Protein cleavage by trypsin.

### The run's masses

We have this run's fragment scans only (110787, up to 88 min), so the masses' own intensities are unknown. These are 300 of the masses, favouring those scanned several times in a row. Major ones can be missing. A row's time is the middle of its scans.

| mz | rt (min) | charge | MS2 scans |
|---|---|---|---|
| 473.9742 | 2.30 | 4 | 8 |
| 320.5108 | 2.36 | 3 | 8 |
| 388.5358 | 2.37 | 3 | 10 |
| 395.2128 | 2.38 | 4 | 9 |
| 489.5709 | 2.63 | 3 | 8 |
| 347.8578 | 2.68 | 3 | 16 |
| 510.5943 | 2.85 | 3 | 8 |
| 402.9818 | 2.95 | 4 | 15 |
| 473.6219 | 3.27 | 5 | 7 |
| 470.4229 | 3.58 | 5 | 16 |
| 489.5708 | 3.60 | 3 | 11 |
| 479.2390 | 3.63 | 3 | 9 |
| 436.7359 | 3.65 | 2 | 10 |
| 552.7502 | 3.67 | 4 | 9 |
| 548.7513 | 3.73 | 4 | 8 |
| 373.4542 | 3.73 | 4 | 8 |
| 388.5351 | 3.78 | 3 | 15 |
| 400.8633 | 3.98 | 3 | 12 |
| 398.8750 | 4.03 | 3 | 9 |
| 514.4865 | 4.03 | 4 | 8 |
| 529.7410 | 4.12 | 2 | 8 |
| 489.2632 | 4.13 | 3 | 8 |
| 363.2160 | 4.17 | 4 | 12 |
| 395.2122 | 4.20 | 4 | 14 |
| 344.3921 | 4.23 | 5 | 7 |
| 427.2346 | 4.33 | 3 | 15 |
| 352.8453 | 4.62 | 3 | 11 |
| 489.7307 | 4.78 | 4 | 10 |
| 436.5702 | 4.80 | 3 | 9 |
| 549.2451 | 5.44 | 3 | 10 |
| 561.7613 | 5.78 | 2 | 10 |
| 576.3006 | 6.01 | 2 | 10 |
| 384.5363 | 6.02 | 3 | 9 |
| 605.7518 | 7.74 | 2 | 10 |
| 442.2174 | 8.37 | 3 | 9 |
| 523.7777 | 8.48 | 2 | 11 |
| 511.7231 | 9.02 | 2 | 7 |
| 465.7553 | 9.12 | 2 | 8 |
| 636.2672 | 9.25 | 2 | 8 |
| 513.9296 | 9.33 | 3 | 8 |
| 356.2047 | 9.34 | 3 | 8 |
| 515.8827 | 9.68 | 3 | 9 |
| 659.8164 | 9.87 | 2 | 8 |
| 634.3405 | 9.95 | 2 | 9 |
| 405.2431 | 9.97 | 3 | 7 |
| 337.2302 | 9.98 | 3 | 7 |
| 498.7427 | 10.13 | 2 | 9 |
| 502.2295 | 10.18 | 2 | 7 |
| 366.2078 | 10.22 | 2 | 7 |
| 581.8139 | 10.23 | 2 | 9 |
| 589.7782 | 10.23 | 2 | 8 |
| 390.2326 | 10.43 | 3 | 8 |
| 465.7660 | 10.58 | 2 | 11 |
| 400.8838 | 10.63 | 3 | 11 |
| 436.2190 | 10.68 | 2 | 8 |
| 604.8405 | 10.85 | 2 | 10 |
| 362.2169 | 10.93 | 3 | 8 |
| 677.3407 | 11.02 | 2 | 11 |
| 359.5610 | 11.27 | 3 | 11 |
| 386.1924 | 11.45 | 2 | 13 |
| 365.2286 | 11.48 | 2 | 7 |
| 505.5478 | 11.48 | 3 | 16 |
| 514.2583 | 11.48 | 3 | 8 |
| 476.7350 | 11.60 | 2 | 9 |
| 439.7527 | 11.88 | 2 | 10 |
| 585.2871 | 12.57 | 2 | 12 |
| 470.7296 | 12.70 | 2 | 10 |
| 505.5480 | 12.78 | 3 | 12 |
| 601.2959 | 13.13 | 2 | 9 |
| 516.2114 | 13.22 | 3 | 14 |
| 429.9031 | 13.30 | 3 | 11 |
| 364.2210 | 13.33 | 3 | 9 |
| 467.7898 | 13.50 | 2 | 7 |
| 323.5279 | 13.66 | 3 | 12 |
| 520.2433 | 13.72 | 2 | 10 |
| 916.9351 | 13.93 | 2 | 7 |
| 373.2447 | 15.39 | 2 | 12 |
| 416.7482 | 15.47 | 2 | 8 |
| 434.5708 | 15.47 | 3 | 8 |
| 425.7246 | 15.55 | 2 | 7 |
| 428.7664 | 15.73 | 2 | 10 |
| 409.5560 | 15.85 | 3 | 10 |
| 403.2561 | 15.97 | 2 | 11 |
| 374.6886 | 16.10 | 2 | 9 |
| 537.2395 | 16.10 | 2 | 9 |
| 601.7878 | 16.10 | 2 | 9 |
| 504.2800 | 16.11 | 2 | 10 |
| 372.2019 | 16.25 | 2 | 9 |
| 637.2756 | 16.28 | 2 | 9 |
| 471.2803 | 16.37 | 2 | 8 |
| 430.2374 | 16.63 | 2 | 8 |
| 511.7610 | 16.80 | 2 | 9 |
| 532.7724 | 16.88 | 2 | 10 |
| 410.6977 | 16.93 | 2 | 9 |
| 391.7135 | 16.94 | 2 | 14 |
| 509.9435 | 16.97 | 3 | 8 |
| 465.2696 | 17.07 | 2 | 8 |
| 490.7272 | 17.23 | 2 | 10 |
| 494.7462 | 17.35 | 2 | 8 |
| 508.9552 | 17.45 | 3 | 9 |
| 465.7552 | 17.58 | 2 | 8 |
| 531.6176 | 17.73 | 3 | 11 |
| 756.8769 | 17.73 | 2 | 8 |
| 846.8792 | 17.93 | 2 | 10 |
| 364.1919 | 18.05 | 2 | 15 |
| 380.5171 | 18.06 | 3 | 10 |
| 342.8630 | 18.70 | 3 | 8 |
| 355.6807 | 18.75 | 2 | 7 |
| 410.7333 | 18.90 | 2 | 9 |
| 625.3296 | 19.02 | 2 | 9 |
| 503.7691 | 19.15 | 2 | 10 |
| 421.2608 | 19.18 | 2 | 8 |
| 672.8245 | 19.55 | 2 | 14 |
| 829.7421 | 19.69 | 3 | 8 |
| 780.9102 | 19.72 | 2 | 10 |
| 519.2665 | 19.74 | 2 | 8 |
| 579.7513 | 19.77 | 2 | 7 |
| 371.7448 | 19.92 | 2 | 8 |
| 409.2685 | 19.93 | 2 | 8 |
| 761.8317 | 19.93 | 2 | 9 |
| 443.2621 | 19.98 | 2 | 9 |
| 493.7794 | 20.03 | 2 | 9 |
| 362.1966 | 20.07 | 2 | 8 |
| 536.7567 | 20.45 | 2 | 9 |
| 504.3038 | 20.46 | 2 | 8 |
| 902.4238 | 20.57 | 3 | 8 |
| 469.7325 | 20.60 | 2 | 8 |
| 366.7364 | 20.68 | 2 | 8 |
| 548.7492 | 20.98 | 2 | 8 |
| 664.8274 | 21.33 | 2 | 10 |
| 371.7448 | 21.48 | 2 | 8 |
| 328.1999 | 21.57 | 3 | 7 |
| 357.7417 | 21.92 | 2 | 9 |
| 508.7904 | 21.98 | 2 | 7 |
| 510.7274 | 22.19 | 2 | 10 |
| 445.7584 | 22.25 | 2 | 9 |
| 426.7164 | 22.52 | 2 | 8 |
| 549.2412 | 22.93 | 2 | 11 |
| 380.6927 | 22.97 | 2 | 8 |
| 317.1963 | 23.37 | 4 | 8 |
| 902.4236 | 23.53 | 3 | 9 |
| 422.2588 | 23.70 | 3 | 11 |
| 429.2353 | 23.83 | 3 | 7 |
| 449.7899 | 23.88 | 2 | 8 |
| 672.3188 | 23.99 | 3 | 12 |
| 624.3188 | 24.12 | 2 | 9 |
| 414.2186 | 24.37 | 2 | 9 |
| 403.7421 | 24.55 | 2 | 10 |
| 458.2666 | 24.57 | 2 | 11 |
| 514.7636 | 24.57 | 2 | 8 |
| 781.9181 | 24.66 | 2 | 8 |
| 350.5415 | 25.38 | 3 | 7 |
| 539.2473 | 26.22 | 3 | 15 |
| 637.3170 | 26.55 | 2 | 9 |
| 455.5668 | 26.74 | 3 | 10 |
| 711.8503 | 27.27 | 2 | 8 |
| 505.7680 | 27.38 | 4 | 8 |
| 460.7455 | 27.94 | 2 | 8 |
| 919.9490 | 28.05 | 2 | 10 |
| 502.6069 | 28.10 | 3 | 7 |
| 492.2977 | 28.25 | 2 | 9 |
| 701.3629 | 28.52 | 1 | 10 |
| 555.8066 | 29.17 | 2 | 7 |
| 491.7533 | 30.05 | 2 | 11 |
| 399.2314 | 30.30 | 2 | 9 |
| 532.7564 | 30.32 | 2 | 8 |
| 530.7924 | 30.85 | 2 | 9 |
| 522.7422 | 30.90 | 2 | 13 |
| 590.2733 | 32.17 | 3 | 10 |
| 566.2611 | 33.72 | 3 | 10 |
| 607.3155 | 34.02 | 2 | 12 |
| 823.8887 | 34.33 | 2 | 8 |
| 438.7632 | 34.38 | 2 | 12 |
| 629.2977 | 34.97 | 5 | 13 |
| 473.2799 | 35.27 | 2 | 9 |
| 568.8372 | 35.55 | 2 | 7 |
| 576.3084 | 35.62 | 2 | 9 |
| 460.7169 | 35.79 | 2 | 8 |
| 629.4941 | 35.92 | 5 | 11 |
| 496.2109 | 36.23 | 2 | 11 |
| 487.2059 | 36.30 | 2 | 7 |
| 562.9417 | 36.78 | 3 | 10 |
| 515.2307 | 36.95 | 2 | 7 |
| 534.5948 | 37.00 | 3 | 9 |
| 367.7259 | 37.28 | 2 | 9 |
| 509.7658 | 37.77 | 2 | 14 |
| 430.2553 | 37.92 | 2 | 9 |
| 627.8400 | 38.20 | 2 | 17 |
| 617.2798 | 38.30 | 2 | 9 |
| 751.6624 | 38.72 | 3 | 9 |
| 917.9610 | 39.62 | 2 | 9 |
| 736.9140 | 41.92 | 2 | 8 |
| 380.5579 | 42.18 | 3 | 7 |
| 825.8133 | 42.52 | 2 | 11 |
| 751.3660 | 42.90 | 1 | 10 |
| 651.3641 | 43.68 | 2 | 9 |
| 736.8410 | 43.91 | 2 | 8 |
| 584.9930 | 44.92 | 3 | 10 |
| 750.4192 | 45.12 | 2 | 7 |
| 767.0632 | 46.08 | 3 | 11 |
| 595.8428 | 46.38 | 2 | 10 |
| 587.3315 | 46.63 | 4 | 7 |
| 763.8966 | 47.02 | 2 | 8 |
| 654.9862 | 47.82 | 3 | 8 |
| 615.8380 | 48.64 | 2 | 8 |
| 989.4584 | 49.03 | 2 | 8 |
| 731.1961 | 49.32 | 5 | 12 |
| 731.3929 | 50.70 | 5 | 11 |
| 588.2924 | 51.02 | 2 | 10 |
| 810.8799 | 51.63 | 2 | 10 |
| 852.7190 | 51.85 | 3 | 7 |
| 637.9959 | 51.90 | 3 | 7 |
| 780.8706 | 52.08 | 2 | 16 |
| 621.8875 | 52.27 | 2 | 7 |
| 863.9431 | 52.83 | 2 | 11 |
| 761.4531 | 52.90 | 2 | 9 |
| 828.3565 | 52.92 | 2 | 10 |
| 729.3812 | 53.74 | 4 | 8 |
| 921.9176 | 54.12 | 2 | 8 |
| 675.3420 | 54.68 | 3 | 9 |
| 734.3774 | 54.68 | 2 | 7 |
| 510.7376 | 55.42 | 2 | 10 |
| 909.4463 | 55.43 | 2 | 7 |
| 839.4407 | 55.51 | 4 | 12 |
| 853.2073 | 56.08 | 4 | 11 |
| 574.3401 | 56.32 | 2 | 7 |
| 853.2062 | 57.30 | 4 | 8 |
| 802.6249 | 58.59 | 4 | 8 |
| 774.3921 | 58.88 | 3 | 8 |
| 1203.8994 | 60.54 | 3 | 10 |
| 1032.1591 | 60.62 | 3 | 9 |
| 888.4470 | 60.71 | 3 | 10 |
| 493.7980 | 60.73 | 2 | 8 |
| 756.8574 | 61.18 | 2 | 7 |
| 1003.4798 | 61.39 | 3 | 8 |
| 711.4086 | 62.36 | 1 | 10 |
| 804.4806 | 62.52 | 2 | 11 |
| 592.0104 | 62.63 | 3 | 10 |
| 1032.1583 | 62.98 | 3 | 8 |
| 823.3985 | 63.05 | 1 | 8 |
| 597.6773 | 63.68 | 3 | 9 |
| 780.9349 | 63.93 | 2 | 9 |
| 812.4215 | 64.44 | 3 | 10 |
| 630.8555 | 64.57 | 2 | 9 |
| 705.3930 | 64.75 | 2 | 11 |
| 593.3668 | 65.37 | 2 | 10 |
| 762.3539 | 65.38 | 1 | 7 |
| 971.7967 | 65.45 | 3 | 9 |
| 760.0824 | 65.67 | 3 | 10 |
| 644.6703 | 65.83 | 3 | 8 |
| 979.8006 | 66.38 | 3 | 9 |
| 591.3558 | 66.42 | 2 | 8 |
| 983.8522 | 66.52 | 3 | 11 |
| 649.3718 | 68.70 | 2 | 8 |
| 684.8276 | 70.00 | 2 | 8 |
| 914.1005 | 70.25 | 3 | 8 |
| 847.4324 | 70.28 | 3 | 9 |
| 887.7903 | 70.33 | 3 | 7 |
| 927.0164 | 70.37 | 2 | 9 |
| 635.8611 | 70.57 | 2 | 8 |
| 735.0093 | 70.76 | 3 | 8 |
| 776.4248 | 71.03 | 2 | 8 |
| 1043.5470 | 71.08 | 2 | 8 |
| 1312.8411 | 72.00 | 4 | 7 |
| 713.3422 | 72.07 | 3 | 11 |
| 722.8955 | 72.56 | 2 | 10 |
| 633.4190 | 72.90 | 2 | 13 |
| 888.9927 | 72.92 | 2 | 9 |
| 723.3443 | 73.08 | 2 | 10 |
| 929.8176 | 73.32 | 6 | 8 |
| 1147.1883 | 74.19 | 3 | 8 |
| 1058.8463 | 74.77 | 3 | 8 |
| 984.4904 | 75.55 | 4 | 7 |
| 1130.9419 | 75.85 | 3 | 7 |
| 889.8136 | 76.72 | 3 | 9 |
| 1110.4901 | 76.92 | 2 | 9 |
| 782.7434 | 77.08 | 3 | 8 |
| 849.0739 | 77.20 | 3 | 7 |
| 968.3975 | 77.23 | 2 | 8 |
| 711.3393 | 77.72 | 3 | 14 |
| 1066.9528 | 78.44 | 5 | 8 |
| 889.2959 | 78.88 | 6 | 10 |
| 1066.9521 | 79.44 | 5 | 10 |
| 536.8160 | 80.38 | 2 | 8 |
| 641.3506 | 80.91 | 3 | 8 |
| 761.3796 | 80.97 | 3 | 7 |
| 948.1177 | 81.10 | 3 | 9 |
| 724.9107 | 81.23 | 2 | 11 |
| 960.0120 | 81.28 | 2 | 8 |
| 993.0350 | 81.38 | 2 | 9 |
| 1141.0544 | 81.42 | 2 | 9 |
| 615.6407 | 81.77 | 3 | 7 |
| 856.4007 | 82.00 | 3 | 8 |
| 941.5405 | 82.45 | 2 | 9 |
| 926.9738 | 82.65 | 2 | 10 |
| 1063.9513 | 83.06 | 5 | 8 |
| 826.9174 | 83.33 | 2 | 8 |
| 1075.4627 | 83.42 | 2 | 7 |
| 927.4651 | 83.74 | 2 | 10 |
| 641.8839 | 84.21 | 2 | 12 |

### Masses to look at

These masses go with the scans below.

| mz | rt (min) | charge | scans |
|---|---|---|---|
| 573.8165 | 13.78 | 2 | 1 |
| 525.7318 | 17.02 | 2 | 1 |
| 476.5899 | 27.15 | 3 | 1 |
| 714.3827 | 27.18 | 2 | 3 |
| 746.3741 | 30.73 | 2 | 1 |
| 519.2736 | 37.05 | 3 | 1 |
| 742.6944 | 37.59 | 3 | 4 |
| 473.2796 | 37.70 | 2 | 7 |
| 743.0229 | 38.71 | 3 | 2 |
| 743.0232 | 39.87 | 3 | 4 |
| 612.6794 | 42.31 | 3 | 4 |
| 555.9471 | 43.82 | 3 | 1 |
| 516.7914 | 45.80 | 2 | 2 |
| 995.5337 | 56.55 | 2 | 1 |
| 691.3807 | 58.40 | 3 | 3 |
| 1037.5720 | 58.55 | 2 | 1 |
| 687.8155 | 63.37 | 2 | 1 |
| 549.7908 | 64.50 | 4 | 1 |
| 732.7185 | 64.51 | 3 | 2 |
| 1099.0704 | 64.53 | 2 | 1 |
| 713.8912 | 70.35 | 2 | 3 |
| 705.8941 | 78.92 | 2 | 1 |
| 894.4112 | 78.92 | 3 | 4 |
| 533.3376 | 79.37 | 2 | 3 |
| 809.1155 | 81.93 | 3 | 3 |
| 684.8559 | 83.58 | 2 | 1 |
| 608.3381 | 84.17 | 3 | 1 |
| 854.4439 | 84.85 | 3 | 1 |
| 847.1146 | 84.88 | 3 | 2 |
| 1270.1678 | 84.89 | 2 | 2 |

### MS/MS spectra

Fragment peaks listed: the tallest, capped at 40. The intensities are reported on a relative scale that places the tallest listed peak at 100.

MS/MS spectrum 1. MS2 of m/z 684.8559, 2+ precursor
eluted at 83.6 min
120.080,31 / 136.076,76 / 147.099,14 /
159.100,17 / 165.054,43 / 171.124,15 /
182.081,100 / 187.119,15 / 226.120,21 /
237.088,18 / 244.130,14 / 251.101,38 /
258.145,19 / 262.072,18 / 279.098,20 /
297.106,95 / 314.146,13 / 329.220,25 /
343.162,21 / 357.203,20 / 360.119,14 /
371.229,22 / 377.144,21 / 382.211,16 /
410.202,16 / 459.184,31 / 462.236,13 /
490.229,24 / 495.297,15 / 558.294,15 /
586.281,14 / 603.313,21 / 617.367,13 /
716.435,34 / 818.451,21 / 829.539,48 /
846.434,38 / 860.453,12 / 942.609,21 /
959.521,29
Candidates, best first: {"VSGILFDNIIDY": "99%"}
Assignments:
- F immonium, 120.080
- Y immonium, 136.076
- y1, 182.081
- b3-H2O, 226.120
- b3, 244.130
- int(SGI), 258.145
- y2-H2O, 279.098
- y2, 297.106
- int(DNI), 343.162
- int(SGIL), 371.229
- int(FDN), 377.144
- int(LFDN), 490.229
- b6, 617.367
- b8, 846.434
- b9, 959.521

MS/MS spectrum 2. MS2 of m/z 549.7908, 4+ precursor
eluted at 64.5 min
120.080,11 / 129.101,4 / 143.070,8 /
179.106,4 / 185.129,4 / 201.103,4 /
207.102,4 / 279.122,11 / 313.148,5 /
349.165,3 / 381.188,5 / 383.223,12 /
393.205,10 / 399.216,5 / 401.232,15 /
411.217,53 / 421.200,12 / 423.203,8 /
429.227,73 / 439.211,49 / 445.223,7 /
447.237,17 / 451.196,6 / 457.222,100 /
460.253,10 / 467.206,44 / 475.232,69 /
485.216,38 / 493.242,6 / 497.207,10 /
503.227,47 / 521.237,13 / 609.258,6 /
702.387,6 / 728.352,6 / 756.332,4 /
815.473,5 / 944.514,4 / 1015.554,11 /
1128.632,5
Candidates, best first: {"DIHQDFQALLAELNKPSTR": "90%"}
Assignments:
- F immonium, 120.080
- y4, 460.253
- b5, 609.258
- y6, 702.387
- b6, 756.332
- y7, 815.473
- y8, 944.514
- y9, 1015.554
- y10, 1128.632

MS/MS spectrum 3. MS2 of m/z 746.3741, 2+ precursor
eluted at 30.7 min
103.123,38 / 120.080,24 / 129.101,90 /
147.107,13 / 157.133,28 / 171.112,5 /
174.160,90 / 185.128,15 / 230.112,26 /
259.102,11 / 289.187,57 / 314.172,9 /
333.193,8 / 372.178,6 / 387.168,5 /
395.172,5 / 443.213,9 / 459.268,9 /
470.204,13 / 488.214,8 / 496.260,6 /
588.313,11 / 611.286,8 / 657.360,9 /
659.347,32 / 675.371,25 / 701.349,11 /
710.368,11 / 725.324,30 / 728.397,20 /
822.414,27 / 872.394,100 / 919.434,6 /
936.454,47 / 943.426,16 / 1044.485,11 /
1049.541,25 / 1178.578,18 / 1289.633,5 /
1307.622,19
Candidates, best first: {"AIEELNYAEINGR": "99%"}
Assignments:
- a2, 157.133
- b2, 185.128
- b3, 314.172
- int(IEE), 372.178
- b4, 443.213
- y4, 459.268
- y5, 588.313
- y6, 659.347
- y7, 822.414
- y8-NH3, 919.434
- y8, 936.454
- y9, 1049.541
- y10, 1178.578
- y11, 1307.622

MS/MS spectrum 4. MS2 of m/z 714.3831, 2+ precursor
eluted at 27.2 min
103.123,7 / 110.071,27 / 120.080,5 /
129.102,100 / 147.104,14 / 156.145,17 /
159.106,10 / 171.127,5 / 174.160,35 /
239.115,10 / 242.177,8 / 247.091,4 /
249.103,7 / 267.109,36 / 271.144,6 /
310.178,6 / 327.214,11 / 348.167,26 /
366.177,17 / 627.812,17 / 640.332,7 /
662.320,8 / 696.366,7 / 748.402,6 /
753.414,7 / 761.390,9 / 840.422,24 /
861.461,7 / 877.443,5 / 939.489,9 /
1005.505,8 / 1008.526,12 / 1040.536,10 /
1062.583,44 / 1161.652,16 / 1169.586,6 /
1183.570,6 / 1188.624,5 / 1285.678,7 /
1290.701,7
Candidates, best first: {"HEVPATLEQLYK": "99%"}
Assignments:
- H immonium, 110.071
- y1-H2O, 129.102
- a2, 239.115
- b2-H2O, 249.103
- b2, 267.109
- y2, 310.178
- b3-H2O, 348.167
- b3, 366.177
- int(PATLEQ), 640.332
- b7, 748.402
- b8, 877.443
- b9, 1005.505
- y9, 1062.583
- y10, 1161.652
- y11, 1290.701

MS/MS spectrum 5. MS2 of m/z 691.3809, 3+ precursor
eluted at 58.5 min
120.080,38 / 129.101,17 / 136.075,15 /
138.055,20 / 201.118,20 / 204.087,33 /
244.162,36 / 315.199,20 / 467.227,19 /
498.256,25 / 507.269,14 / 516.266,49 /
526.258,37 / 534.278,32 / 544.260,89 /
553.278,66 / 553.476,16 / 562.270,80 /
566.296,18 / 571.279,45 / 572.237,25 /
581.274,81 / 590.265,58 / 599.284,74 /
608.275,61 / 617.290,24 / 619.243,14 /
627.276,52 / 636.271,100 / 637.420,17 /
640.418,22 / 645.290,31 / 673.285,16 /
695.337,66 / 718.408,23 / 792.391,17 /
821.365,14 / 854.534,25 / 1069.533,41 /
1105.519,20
Candidates, best first: {"DLTHVEPPTDIDVILVAPK": "90%"}
Assignments:
- y2, 244.162
- y3, 315.199
- b4, 467.227
- b10-H2O++, 544.260
- b5, 566.296
- b6, 695.337
- b7, 792.391
- y8, 854.534
- b10, 1105.519

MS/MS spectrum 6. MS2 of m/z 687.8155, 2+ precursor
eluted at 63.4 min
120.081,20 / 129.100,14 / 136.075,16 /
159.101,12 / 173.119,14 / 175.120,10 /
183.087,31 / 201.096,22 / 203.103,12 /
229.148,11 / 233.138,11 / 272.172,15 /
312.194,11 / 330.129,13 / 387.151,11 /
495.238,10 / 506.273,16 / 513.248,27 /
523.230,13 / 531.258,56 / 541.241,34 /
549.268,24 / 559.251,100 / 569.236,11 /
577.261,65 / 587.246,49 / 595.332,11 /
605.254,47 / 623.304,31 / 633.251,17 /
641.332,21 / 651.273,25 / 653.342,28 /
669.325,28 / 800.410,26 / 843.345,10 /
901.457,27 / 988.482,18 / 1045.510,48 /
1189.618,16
Candidates, best first: {"[Acetyl]-SAEGSTFFSFPR": "90%"}
Assignments:
- F immonium, 120.081
- y1, 175.120
- y2, 272.172
- b3, 330.129
- b4, 387.151
- y4, 506.273
- y11++, 623.304
- y5, 653.342
- y6, 800.410
- y7, 901.457
- y8, 988.482
- y9, 1045.510

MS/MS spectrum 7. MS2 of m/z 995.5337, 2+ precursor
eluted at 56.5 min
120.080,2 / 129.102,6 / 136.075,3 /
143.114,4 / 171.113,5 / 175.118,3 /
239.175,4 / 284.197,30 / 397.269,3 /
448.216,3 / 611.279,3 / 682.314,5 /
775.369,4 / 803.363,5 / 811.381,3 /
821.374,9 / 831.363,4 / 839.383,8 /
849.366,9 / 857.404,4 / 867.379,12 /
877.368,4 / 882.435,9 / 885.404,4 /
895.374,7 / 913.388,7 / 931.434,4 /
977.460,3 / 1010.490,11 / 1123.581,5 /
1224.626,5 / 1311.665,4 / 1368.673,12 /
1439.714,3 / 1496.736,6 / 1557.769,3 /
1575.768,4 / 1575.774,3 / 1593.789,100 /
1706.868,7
Candidates, best first: {"GIILPGAGSTIQSLAYASDR": "99%"}
Assignments:
- Y immonium, 136.075
- b2, 171.113
- y1, 175.118
- b3, 284.197
- y4, 448.216
- y5, 611.279
- y6, 682.314
- y8, 882.435
- y9, 1010.490
- y10, 1123.581
- y11, 1224.626
- y12, 1311.665
- y13, 1368.673
- y14, 1439.714
- y15, 1496.736
- y16-H2O, 1575.774
- y16, 1593.789
- y17, 1706.868

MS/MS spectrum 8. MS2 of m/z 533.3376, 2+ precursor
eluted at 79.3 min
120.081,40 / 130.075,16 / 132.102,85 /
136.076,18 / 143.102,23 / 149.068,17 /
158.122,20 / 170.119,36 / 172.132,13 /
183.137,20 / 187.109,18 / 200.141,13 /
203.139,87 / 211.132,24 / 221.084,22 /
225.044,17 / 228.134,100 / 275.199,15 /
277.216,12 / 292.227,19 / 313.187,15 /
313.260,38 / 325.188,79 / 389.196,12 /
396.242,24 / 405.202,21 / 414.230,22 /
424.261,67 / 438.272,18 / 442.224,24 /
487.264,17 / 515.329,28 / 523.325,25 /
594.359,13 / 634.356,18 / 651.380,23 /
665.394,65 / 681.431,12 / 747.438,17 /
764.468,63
Candidates, best first: {"LNIPINVVAL": "95%"}
Assignments:
- y1, 132.102
- a2, 200.141
- y2, 203.139
- b2, 228.134
- int(NVV), 313.187
- int(NIP), 325.188
- b4, 438.272
- int(PINVV), 523.325
- int(PINVVA), 594.359
- b6, 665.394
- b7-NH3, 747.438
- b7, 764.468

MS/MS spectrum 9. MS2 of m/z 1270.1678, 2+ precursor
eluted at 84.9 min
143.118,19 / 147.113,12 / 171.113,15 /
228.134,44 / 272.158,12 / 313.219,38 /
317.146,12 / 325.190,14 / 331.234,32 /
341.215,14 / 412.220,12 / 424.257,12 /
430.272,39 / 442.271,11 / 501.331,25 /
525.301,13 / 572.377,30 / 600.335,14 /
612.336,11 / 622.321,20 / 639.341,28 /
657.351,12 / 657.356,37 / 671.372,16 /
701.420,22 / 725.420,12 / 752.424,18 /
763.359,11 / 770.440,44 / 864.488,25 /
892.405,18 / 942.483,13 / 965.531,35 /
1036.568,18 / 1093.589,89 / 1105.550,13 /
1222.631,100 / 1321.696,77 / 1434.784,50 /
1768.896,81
Candidates, best first: {"VAGITTNIGDYLVEGATYEAAVALK": "99%"}
Assignments:
- a2, 143.118
- y1, 147.113
- b2, 171.113
- b3, 228.134
- int(TTN), 317.146
- y3, 331.234
- b4, 341.215
- b5-H2O, 424.257
- b6-H2O, 525.301
- y6, 572.377
- b7-H2O, 639.341
- b7, 657.356
- y7, 701.420
- b8-H2O, 752.424
- b8, 770.440
- y8, 864.488
- b10, 942.483
- y9, 965.531
- y10, 1036.568
- y11, 1093.589
- b11, 1105.550
- y12, 1222.631
- y13, 1321.696
- y14, 1434.784

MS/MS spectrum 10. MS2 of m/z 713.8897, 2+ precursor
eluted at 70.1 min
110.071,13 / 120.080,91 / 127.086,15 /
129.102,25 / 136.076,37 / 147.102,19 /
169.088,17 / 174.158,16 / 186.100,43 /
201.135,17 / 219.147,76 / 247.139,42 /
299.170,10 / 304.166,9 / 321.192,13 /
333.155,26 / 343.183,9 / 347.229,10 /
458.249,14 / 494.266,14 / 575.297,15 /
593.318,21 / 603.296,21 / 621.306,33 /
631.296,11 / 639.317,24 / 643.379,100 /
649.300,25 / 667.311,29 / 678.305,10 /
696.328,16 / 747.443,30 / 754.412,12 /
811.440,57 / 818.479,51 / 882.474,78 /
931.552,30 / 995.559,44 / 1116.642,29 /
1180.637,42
Candidates, best first: {"VFGQLAGFLM[Oxidation]SIK": "99%"}
Assignments:
- F immonium, 120.080
- y1-H2O, 129.102
- a2, 219.147
- b2, 247.139
- int(GQL), 299.170
- b3, 304.166
- int(FGQ), 333.155
- y3, 347.229
- y4, 494.266
- y7-CH4SO, 747.443
- y6, 754.412
- y7, 811.440
- y8-CH4SO, 818.479
- y8, 882.474
- y9, 995.559
- y11-CH4SO, 1116.642
- y11, 1180.637

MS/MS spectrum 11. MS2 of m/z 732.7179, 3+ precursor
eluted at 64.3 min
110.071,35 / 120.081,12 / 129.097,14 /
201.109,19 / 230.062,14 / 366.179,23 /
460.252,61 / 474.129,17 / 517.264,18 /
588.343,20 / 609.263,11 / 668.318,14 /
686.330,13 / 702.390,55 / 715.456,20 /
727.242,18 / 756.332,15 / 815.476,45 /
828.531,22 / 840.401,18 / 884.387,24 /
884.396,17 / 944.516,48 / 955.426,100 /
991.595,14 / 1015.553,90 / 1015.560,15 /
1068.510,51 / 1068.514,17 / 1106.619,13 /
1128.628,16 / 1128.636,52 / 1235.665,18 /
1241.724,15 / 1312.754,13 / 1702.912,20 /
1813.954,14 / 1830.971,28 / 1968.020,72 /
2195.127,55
The same neutral mass as scan 2, in a different charge state and at about the same time. Recurring here: scan 2's b5, b6, y4, y6, y7, y8, y9 and y10.
Candidates, best first: {"DIHQDFQALLAELNKPSTR": "99%"}
Assignments:
- H immonium, 110.071
- F immonium, 120.081
- b3, 366.179
- y4, 460.252
- y5, 588.343
- b5, 609.263
- y6, 702.390
- b6, 756.332
- y7, 815.476
- b7, 884.387
- y8, 944.516
- b8, 955.426
- y9, 1015.553
- b9, 1068.510
- y10, 1128.636
- y11, 1241.724
- y12, 1312.754
- y15, 1702.912
- y16-NH3, 1813.954
- y16, 1830.971
- y17, 1968.020

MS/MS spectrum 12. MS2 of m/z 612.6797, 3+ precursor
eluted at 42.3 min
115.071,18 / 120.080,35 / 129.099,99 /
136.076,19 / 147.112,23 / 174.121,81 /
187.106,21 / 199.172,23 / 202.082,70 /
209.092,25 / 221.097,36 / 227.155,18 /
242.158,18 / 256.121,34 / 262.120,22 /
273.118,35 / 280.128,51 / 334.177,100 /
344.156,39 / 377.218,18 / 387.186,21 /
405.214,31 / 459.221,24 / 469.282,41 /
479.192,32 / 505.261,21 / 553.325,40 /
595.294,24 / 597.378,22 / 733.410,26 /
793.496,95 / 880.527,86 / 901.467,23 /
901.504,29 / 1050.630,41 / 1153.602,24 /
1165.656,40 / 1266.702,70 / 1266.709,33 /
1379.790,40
Candidates, best first: {"NSAAIITDGLSPVHIVTK": "99%"}
Assignments:
- y1, 147.112
- y3++, 174.121
- b2, 202.082
- b3, 273.118
- b4, 344.156
- int(ITDG), 387.186
- y5, 597.378
- y7, 793.496
- y8, 880.527
- y10, 1050.630
- y11, 1165.656
- y12, 1266.702
- y13, 1379.790

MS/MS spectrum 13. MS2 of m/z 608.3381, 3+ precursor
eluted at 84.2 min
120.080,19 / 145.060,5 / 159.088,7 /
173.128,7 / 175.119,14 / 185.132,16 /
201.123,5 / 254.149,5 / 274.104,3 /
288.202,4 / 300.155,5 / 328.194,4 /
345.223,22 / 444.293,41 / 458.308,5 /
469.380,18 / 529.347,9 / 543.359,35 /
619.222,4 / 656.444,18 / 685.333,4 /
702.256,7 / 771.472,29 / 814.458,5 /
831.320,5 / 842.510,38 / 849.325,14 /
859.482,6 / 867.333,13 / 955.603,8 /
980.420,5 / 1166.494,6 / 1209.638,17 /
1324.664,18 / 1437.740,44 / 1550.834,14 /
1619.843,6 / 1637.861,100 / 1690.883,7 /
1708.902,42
Candidates, best first: {"TEVLM[Oxidation]ENFRRAIGLR picked at isotope +2": "80%"}
Assignments:
- F immonium, 120.080
- y1, 175.119
- y2, 288.202
- y3-NH3, 328.194
- y3, 345.223
- y4, 458.308
- y5, 529.347

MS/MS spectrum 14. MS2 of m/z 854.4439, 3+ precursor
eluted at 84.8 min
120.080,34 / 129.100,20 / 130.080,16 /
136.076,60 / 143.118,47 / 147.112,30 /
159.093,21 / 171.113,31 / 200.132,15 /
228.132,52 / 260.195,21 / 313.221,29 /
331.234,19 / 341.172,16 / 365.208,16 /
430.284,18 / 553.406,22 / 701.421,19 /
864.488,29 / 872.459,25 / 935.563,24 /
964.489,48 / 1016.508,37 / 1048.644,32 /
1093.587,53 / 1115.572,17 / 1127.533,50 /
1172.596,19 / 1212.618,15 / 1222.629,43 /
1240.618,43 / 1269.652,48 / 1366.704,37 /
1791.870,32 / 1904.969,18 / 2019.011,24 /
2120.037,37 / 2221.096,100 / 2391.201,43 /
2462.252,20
Relative to scan 9, the neutral mass is about 21.99 Da heavier. Shared peaks include that scan's b2, b3, y1, y3, y7, y8, y11 and y12. Shifted by that mass: scan 9's b11 to 1127.533.
Candidates, best first: {"VAGITTNIGDYLVEGATYEAAVALK and a sodium ion in place of a proton (+21.982 Da), position not fixed by the fragments": "90%"}
Assignments:
- y1-H2O, 129.100
- Y immonium, 136.076
- a2, 143.118
- y1, 147.112
- b2, 171.113
- b3, 228.132
- y2, 260.195
- y3-H2O, 313.221
- y3, 331.234
- y7, 701.421
- y8, 864.488
- y11, 1093.587
- b11, 1127.533
- a12, 1212.618
- y12, 1222.629
- b12, 1240.618
- y17, 1791.870
- y18, 1904.969
- y19, 2019.011
- y20, 2120.037
- y21, 2221.096
- y23, 2391.201
- y24, 2462.252

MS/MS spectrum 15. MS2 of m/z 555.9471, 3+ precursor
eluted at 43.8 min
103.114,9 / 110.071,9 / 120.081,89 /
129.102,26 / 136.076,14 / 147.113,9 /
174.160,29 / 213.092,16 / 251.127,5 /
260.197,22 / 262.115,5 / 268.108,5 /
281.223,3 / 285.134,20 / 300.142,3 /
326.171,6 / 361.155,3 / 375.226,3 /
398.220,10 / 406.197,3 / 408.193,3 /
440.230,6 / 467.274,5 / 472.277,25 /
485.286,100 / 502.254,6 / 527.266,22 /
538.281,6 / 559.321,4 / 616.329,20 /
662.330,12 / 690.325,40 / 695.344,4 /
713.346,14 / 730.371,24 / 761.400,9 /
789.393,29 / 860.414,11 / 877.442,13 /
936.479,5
Candidates, best first: {"FHLEYVFNGSPDIK": "99%"}
Assignments:
- H immonium, 110.071
- F immonium, 120.081
- y1-H2O, 129.102
- Y immonium, 136.076
- y1, 147.113
- y2, 260.197
- b2, 285.134
- int(PDI), 326.171
- y3, 375.226
- b3, 398.220
- int(LEY), 406.197
- y4, 472.277
- b4, 527.266
- y6, 616.329
- a5, 662.330
- b5, 690.325
- y7-NH3, 713.346
- y7, 730.371
- a6, 761.400
- b6, 789.393
- y8-NH3, 860.414
- y8, 877.442

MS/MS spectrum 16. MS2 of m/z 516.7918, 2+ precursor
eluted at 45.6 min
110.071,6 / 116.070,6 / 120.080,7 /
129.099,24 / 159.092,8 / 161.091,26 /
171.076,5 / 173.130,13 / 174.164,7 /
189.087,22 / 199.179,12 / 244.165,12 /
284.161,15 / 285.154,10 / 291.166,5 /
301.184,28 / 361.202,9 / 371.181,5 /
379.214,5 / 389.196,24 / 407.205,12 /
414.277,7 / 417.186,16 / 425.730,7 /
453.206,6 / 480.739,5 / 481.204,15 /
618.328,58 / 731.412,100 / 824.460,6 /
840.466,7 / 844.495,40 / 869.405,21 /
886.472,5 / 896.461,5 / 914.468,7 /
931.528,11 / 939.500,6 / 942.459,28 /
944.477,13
Candidates, best first: {"TSIICTIGPK": "99%"}
Assignments:
- a2, 161.091
- b2-H2O, 171.076
- b2, 189.087
- y2, 244.165
- b3-H2O, 284.161
- y3, 301.184
- y6, 618.328
- y7, 731.412
- y8, 844.495
- b9, 886.472
- y9, 931.528

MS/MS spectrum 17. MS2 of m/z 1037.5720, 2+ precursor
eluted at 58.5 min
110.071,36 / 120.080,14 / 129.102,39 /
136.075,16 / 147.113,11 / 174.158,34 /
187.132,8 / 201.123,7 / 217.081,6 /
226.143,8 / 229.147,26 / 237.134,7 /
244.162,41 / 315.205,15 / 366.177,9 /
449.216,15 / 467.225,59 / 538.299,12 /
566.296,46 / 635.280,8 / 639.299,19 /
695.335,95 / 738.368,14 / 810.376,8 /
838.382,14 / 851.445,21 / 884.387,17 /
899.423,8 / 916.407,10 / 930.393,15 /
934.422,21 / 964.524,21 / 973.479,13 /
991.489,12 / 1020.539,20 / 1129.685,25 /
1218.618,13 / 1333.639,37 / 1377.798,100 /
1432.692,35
Candidates, best first: {"DLTHVEPPTDIDVILVAPK picked at isotope +2": "99%"}
Assignments:
- H immonium, 110.071
- y1-H2O, 129.102
- y1, 147.113
- a2, 201.123
- int(TD), 217.081
- int(HV), 237.134
- y2, 244.162
- y3, 315.205
- int(HVE), 366.177
- b4-H2O, 449.216
- b4, 467.225
- a5, 538.299
- b5, 566.296
- int(PPTDID), 639.299
- b6, 695.335
- b11, 1218.618
- b12, 1333.639
- y13, 1377.798
- b13, 1432.692

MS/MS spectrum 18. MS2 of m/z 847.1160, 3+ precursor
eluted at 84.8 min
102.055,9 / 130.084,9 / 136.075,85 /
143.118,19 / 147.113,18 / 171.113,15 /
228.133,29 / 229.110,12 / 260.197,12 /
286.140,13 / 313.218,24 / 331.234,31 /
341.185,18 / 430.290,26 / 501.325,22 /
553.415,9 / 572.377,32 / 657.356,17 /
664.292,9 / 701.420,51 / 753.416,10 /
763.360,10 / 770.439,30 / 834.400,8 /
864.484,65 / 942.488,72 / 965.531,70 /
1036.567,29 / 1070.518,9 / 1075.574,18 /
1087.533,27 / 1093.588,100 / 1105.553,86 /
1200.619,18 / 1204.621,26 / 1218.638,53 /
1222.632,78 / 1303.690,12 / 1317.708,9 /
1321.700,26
The same neutral mass as scan 9, in a different charge state and at about the same time. Shared peaks include that scan's y6, y7, y8, y9, y10, y11, y12 and y13.
Candidates, best first: {"VAGITTNIGDYLVEGATYEAAVALK": "99%"}
Assignments:
- E immonium, 102.055
- y1-NH3, 130.084
- Y immonium, 136.075
- a2, 143.118
- y1, 147.113
- b2, 171.113
- b3, 228.133
- y2, 260.197
- int(IGD), 286.140
- y3, 331.234
- y6, 572.377
- b7, 657.356
- y7, 701.420
- b8-NH3, 753.416
- b8, 770.439
- y8, 864.484
- b10, 942.488
- y9, 965.531
- y10, 1036.567
- y11-H2O, 1075.574
- b11-H2O, 1087.533
- y11, 1093.588
- b11, 1105.553
- b12-H2O, 1200.619
- y12-H2O, 1204.621
- b12, 1218.638
- y12, 1222.632
- y13-H2O, 1303.690
- b13, 1317.708
- y13, 1321.700

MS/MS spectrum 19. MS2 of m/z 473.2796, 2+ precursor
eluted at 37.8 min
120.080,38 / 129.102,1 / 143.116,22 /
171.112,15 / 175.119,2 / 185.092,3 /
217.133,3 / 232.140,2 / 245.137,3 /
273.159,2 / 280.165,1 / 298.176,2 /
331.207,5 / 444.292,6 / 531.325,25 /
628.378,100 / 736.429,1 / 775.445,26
Candidates, best first: none found

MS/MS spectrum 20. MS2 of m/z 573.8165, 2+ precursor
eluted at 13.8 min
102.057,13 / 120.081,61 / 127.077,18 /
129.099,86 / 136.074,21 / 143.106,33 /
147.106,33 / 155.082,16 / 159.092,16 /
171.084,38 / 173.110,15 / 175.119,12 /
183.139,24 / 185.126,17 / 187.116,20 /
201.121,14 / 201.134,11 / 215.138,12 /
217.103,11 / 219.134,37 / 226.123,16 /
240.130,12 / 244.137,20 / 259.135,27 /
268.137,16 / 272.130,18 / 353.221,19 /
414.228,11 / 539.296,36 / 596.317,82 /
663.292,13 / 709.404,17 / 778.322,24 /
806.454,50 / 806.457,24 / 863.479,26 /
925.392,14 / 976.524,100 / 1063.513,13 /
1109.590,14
Candidates, best first: {"SVPPASPARAPP": "40%", "KASSILANGER picked at isotope +1": "10%"}
The fragments do not clearly separate these candidates.
Assignments under the best match:
- b9, 863.479

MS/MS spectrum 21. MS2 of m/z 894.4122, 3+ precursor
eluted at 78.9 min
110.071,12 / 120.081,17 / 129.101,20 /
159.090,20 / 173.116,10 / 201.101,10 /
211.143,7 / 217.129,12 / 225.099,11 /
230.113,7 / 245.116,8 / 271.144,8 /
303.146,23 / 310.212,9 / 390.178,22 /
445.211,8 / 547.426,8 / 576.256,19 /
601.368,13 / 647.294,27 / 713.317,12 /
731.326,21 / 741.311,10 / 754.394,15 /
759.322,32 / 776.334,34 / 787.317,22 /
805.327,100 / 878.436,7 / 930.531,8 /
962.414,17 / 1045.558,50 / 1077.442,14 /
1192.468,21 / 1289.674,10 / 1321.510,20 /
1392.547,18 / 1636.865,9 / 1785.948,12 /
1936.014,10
Candidates, best first: {"KYPIVSIEDPFAEDDWEAWSHF": "99%"}
Assignments:
- H immonium, 110.071
- F immonium, 120.081
- W immonium, 159.090
- int(PI), 211.143
- int(SH), 225.099
- y2, 303.146
- int(PIV), 310.212
- y3, 390.178
- int(PFAE), 445.211
- y4, 576.256
- b5, 601.368
- y5, 647.294
- y6, 776.334
- b8, 930.531
- y7, 962.414
- b9, 1045.558
- y8, 1077.442
- y9, 1192.468
- b11, 1289.674
- y10, 1321.510
- y11, 1392.547

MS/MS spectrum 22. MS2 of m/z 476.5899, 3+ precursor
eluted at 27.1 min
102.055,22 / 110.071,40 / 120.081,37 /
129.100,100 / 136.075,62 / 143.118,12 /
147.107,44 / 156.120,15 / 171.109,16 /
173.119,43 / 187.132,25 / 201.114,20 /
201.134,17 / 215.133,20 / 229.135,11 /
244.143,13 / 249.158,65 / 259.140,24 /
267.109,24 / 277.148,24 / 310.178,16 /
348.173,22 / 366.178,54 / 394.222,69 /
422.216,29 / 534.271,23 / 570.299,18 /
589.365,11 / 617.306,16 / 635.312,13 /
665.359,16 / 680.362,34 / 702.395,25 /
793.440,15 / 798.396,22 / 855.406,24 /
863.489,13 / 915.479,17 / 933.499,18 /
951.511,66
Same neutral mass as scan 4, in a different charge state and at about the same time. The peaks in common include scan 4's b2, b3 and y2.
Candidates, best first: {"HEVPATLEQLYK": "99%"}
Assignments:
- E immonium, 102.055
- H immonium, 110.071
- Y immonium, 136.075
- b2, 267.109
- y2, 310.178
- b3-H2O, 348.173
- b3, 366.178
- b5, 534.271
- b6-H2O, 617.306
- b6, 635.312
- y5, 680.362
- y6, 793.440

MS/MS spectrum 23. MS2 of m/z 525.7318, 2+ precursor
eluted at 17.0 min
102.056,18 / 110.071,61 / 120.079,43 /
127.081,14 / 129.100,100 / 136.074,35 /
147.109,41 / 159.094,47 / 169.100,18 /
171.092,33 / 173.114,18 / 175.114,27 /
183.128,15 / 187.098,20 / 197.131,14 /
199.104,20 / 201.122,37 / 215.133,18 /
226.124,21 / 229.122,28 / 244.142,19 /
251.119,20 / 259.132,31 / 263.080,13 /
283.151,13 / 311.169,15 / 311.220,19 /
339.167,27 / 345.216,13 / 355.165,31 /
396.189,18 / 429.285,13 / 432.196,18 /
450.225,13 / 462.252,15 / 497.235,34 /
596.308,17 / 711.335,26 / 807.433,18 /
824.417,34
Candidates, best first: no peptide assigned

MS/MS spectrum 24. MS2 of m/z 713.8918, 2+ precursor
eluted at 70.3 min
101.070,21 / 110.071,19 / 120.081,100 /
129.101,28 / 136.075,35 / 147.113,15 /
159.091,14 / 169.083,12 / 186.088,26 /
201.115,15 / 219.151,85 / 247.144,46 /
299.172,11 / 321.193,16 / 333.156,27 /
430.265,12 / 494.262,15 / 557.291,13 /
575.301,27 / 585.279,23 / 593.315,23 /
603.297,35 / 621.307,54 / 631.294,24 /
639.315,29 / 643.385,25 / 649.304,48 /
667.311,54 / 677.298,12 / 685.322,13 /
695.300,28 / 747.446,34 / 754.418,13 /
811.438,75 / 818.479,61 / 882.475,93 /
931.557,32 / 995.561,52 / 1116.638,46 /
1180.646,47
Same precursor as scan 10 and at about the same time. Shared peaks include that scan's b2, y4, y6, y7, y8, y9 and y11.
Candidates, best first: {"VFGQLAGFLM[Oxidation]SIK": "99%"}
Assignments:
- Q immonium, 101.070
- F immonium, 120.081
- y1-H2O, 129.101
- y1, 147.113
- a2, 219.151
- b2, 247.144
- int(GQL), 299.172
- int(FGQ), 333.156
- y4-CH4SO, 430.265
- y4, 494.262
- y6, 754.418
- y7, 811.438
- y8-CH4SO, 818.479
- y8, 882.475
- y9-CH4SO, 931.557
- y9, 995.561
- y11-CH4SO, 1116.638
- y11, 1180.646

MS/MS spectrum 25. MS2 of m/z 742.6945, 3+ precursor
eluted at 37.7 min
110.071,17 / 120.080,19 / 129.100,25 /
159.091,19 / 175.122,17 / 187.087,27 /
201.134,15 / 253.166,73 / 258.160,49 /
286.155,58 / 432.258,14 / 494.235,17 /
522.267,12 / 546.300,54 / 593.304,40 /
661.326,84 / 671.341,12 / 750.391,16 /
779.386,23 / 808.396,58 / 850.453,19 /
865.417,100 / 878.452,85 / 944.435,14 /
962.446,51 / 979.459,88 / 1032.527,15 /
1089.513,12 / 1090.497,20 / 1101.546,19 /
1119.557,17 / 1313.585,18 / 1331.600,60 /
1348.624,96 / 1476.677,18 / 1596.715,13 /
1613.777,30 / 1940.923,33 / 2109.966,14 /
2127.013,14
Candidates, best first: {"VWVDLHGAPGSQNGFDNSGLR": "99%"}
Assignments:
- H immonium, 110.071
- F immonium, 120.080
- W immonium, 159.091
- a2, 258.160
- b2, 286.155
- y4, 432.258
- y5, 546.300
- y6, 661.326
- b6, 750.391
- y7, 808.396
- a8, 850.453
- y8, 865.417
- b8, 878.452
- y9, 979.459
- b10, 1032.527
- y10-H2O, 1089.513
- y10-NH3, 1090.497
- b11-H2O, 1101.546
- b11, 1119.557
- y13-NH3, 1331.600
- y13, 1348.624
- y15, 1476.677
- y16-NH3, 1596.715
- y19, 1940.923
- y20-NH3, 2109.966
- y20, 2127.013

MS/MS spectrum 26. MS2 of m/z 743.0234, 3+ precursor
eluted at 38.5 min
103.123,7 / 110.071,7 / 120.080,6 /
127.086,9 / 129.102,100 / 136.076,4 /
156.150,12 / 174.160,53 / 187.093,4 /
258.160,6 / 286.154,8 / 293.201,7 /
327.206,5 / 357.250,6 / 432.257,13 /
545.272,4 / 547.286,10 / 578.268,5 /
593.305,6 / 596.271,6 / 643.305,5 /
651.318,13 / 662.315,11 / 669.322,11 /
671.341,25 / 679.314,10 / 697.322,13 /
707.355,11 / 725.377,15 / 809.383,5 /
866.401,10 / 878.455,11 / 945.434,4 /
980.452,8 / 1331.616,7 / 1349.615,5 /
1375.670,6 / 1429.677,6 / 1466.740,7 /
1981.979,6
Compared with scan 25, this peptide measures about 0.99 Da heavier. Recurring here: that scan's b2, b8 and y4. Shifted by that mass: that scan's y5 to 547.286, y6 to 662.315, y7 to 809.383, y8 to 866.401, y9 to 980.452.
Candidates, best first: {"VWVDLHGAPGSQNGFDN[Deamidated]SGLR": "90%"}
Assignments:
- H immonium, 110.071
- F immonium, 120.080
- a2, 258.160
- b2, 286.154
- y4, 432.257
- y5, 547.286
- y6, 662.315
- y7, 809.383
- y8, 866.401
- b8, 878.455
- y9, 980.452
- y13-H2O, 1331.616
- y13, 1349.615

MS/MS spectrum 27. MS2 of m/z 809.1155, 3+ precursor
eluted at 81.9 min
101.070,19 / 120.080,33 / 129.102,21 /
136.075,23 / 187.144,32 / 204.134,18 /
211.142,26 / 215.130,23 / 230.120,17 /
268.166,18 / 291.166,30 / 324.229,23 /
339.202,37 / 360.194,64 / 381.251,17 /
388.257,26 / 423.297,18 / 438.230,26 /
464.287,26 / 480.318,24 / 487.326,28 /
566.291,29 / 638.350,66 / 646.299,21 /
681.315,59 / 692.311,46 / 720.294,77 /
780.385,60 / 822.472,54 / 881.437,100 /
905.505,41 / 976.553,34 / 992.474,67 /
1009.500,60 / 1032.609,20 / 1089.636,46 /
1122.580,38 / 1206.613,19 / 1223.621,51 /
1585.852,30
Candidates, best first: {"LAPLQGLEPGLITLQTVDQFSGK": "99%"}
Assignments:
- Q immonium, 101.070
- F immonium, 120.080
- y1-H2O, 129.102
- y2, 204.134
- int(PGL), 268.166
- y3, 291.166
- int(PLQ), 339.202
- int(PGLI), 381.251
- y4, 438.230
- y5, 566.291
- int(PLQGLE), 638.350
- y6, 681.315
- y7, 780.385
- b8, 822.472
- y8, 881.437
- b10, 976.553
- y9-NH3, 992.474
- y9, 1009.500
- b11, 1089.636
- y10, 1122.580
- y11-NH3, 1206.613
- y11, 1223.621
- y15-H2O, 1585.852

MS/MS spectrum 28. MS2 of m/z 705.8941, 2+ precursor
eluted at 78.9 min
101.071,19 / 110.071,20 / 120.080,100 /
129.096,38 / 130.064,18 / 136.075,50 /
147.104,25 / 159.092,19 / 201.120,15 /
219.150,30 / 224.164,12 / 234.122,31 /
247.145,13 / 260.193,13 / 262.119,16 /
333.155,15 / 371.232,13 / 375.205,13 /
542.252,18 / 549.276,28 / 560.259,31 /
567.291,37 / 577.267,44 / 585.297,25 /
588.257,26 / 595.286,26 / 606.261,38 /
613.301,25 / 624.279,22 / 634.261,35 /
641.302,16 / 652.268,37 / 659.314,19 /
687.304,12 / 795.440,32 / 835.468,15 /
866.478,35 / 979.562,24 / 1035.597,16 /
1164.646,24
Against scan 10, the neutral mass is about 15.99 Da lighter. Recurring here: scan 10's b2. Shifted by that mass: scan 10's y7 to 795.440, y8 to 866.478, y9 to 979.562, y11 to 1164.646.
Candidates, best first: {"VFGQLAGFLMSIK": "90%"}
Assignments:
- Q immonium, 101.071
- F immonium, 120.080
- a2, 219.150
- b2, 247.145
- y2, 260.193
- int(FGQ), 333.155
- y7, 795.440
- y8, 866.478
- y9, 979.562
- y11, 1164.646

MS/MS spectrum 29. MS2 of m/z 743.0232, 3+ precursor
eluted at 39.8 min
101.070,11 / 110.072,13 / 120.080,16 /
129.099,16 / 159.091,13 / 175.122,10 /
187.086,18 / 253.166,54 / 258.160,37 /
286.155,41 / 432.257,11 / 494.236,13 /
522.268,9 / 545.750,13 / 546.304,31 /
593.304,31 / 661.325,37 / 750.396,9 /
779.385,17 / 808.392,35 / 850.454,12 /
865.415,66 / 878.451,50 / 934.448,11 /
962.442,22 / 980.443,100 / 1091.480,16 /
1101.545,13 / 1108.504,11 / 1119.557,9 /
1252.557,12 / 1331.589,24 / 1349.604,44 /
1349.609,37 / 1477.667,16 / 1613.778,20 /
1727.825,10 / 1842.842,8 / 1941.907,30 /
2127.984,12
The same precursor as scan 26. A modification may sit on another residue here, which would move the fragments between the two sites. The peaks in common include that scan's b2, b8, y4, y9 and y13.
Candidates, best first: {"VWVDLHGAPGSQN[Deamidated]GFDNSGLR": "99%"}
Assignments:
- Q immonium, 101.070
- H immonium, 110.072
- F immonium, 120.080
- W immonium, 159.091
- a2, 258.160
- b2, 286.155
- y4, 432.257
- y10-H2O++, 545.750
- y5, 546.304
- y6, 661.325
- b6, 750.396
- y7, 808.392
- a8, 850.454
- y8, 865.415
- b8, 878.451
- y9-H2O, 962.442
- y9, 980.443
- y10-NH3, 1091.480
- b11-H2O, 1101.545
- y10, 1108.504
- b11, 1119.557
- y12, 1252.557
- y13-H2O, 1331.589
- y13, 1349.609
- y15, 1477.667
- y17, 1727.825
- y18, 1842.842
- y19, 1941.907
- y20, 2127.984

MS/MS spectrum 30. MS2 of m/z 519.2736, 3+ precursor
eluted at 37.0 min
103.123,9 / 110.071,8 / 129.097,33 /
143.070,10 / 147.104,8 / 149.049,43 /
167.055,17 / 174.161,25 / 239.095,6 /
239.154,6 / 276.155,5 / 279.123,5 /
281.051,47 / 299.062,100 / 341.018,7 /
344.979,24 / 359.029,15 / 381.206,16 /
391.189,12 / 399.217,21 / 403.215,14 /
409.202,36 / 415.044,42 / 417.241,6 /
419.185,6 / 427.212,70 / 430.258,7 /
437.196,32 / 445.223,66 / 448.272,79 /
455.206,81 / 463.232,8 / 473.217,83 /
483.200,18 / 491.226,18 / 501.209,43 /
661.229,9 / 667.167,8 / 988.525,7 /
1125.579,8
Candidates, best first: {"TNTLHLELLEDEK picked at isotope +1": "35%"}
Assignments:
- H immonium, 110.071
- y2, 276.155
- y3, 391.189
- y8, 988.525
- y9, 1125.579

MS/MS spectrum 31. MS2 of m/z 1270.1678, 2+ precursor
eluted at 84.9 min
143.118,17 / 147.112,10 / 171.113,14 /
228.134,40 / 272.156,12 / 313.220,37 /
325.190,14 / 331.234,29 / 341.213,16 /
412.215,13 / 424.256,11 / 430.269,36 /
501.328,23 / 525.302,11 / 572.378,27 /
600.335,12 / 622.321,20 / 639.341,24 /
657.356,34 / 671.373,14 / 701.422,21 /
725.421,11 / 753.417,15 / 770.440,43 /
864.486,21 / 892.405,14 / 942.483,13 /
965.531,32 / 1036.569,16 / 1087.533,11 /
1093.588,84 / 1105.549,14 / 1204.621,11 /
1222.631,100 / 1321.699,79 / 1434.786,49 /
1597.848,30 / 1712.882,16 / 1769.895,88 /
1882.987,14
Same precursor as scan 9 and at about the same time. The peaks in common include that scan's y7, y8, y9, y10, y11, y12, y13 and y14.
Candidates, best first: {"VAGITTNIGDYLVEGATYEAAVALK": "99%"}
Assignments:
- a2, 143.118
- y1, 147.112
- b2, 171.113
- b3, 228.134
- y3, 331.234
- b5-H2O, 424.256
- b6-H2O, 525.302
- y6, 572.378
- b7-H2O, 639.341
- b7, 657.356
- y7, 701.422
- b8-NH3, 753.417
- b8, 770.440
- y8, 864.486
- b10, 942.483
- y9, 965.531
- y10, 1036.569
- b11-H2O, 1087.533
- y11, 1093.588
- b11, 1105.549
- y12-H2O, 1204.621
- y12, 1222.631
- y13, 1321.699
- y14, 1434.786
- y15, 1597.848
- y16, 1712.882
- y17, 1769.895
- y18, 1882.987

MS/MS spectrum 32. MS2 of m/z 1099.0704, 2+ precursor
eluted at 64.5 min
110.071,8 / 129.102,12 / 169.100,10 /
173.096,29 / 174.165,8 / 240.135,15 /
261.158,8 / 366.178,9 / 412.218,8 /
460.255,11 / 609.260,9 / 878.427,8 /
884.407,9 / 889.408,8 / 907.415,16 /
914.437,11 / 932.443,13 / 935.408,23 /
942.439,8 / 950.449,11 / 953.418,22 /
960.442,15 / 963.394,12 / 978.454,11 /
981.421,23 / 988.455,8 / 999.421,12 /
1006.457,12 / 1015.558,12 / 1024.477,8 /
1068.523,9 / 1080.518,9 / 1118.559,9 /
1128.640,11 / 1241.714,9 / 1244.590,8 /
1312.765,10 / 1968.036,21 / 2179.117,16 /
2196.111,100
Candidates, best first: {"DIHQDFQALLAELNKPSTR picked at isotope +1": "90%"}
Assignments:
- H immonium, 110.071
- b3, 366.178
- y4, 460.255
- b5, 609.260
- b7, 884.407
- y9, 1015.558
- b9, 1068.523
- y10, 1128.640
- y11, 1241.714
- y12, 1312.765
- y17, 1968.036

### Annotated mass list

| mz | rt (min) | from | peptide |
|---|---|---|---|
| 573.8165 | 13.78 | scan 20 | SVPPASPARAPP (only a guess) |
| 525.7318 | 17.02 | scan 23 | not assigned |
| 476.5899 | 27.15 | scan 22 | HEVPATLEQLYK |
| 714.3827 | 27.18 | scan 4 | HEVPATLEQLYK |
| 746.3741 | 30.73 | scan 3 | AIEELNYAEINGR |
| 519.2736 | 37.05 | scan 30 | TNTLHLELLEDEK picked at isotope +1 (only a guess) |
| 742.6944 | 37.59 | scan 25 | VWVDLHGAPGSQNGFDNSGLR |
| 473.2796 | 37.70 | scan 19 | not assigned |
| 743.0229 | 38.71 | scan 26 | VWVDLHGAPGSQNGFDN[Deamidated]SGLR |
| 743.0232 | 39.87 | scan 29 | VWVDLHGAPGSQN[Deamidated]GFDNSGLR |
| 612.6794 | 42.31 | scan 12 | NSAAIITDGLSPVHIVTK |
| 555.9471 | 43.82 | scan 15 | FHLEYVFNGSPDIK |
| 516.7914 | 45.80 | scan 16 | TSIICTIGPK |
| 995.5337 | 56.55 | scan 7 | GIILPGAGSTIQSLAYASDR |
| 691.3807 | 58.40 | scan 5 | DLTHVEPPTDIDVILVAPK |
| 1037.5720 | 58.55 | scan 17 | DLTHVEPPTDIDVILVAPK picked at isotope +2 |
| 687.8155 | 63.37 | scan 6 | [Acetyl]-SAEGSTFFSFPR |
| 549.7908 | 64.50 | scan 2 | DIHQDFQALLAELNKPSTR |
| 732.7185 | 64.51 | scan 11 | DIHQDFQALLAELNKPSTR |
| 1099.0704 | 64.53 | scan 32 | DIHQDFQALLAELNKPSTR picked at isotope +1 |
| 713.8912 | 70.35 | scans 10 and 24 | VFGQLAGFLM[Oxidation]SIK |
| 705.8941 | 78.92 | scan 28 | VFGQLAGFLMSIK |
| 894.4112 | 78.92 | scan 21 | KYPIVSIEDPFAEDDWEAWSHF |
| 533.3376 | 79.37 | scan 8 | LNIPINVVAL |
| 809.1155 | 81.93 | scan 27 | LAPLQGLEPGLITLQTVDQFSGK |
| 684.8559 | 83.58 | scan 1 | VSGILFDNIIDY |
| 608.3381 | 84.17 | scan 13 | TEVLM[Oxidation]ENFRRAIGLR picked at isotope +2 (uncertain) |
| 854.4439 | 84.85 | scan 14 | VAGITTNIGDYLVEGATYEAAVALK plus a sodium ion in place of a proton (+21.982 Da), site not determined |
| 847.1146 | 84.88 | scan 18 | VAGITTNIGDYLVEGATYEAAVALK |
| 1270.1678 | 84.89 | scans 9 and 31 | VAGITTNIGDYLVEGATYEAAVALK |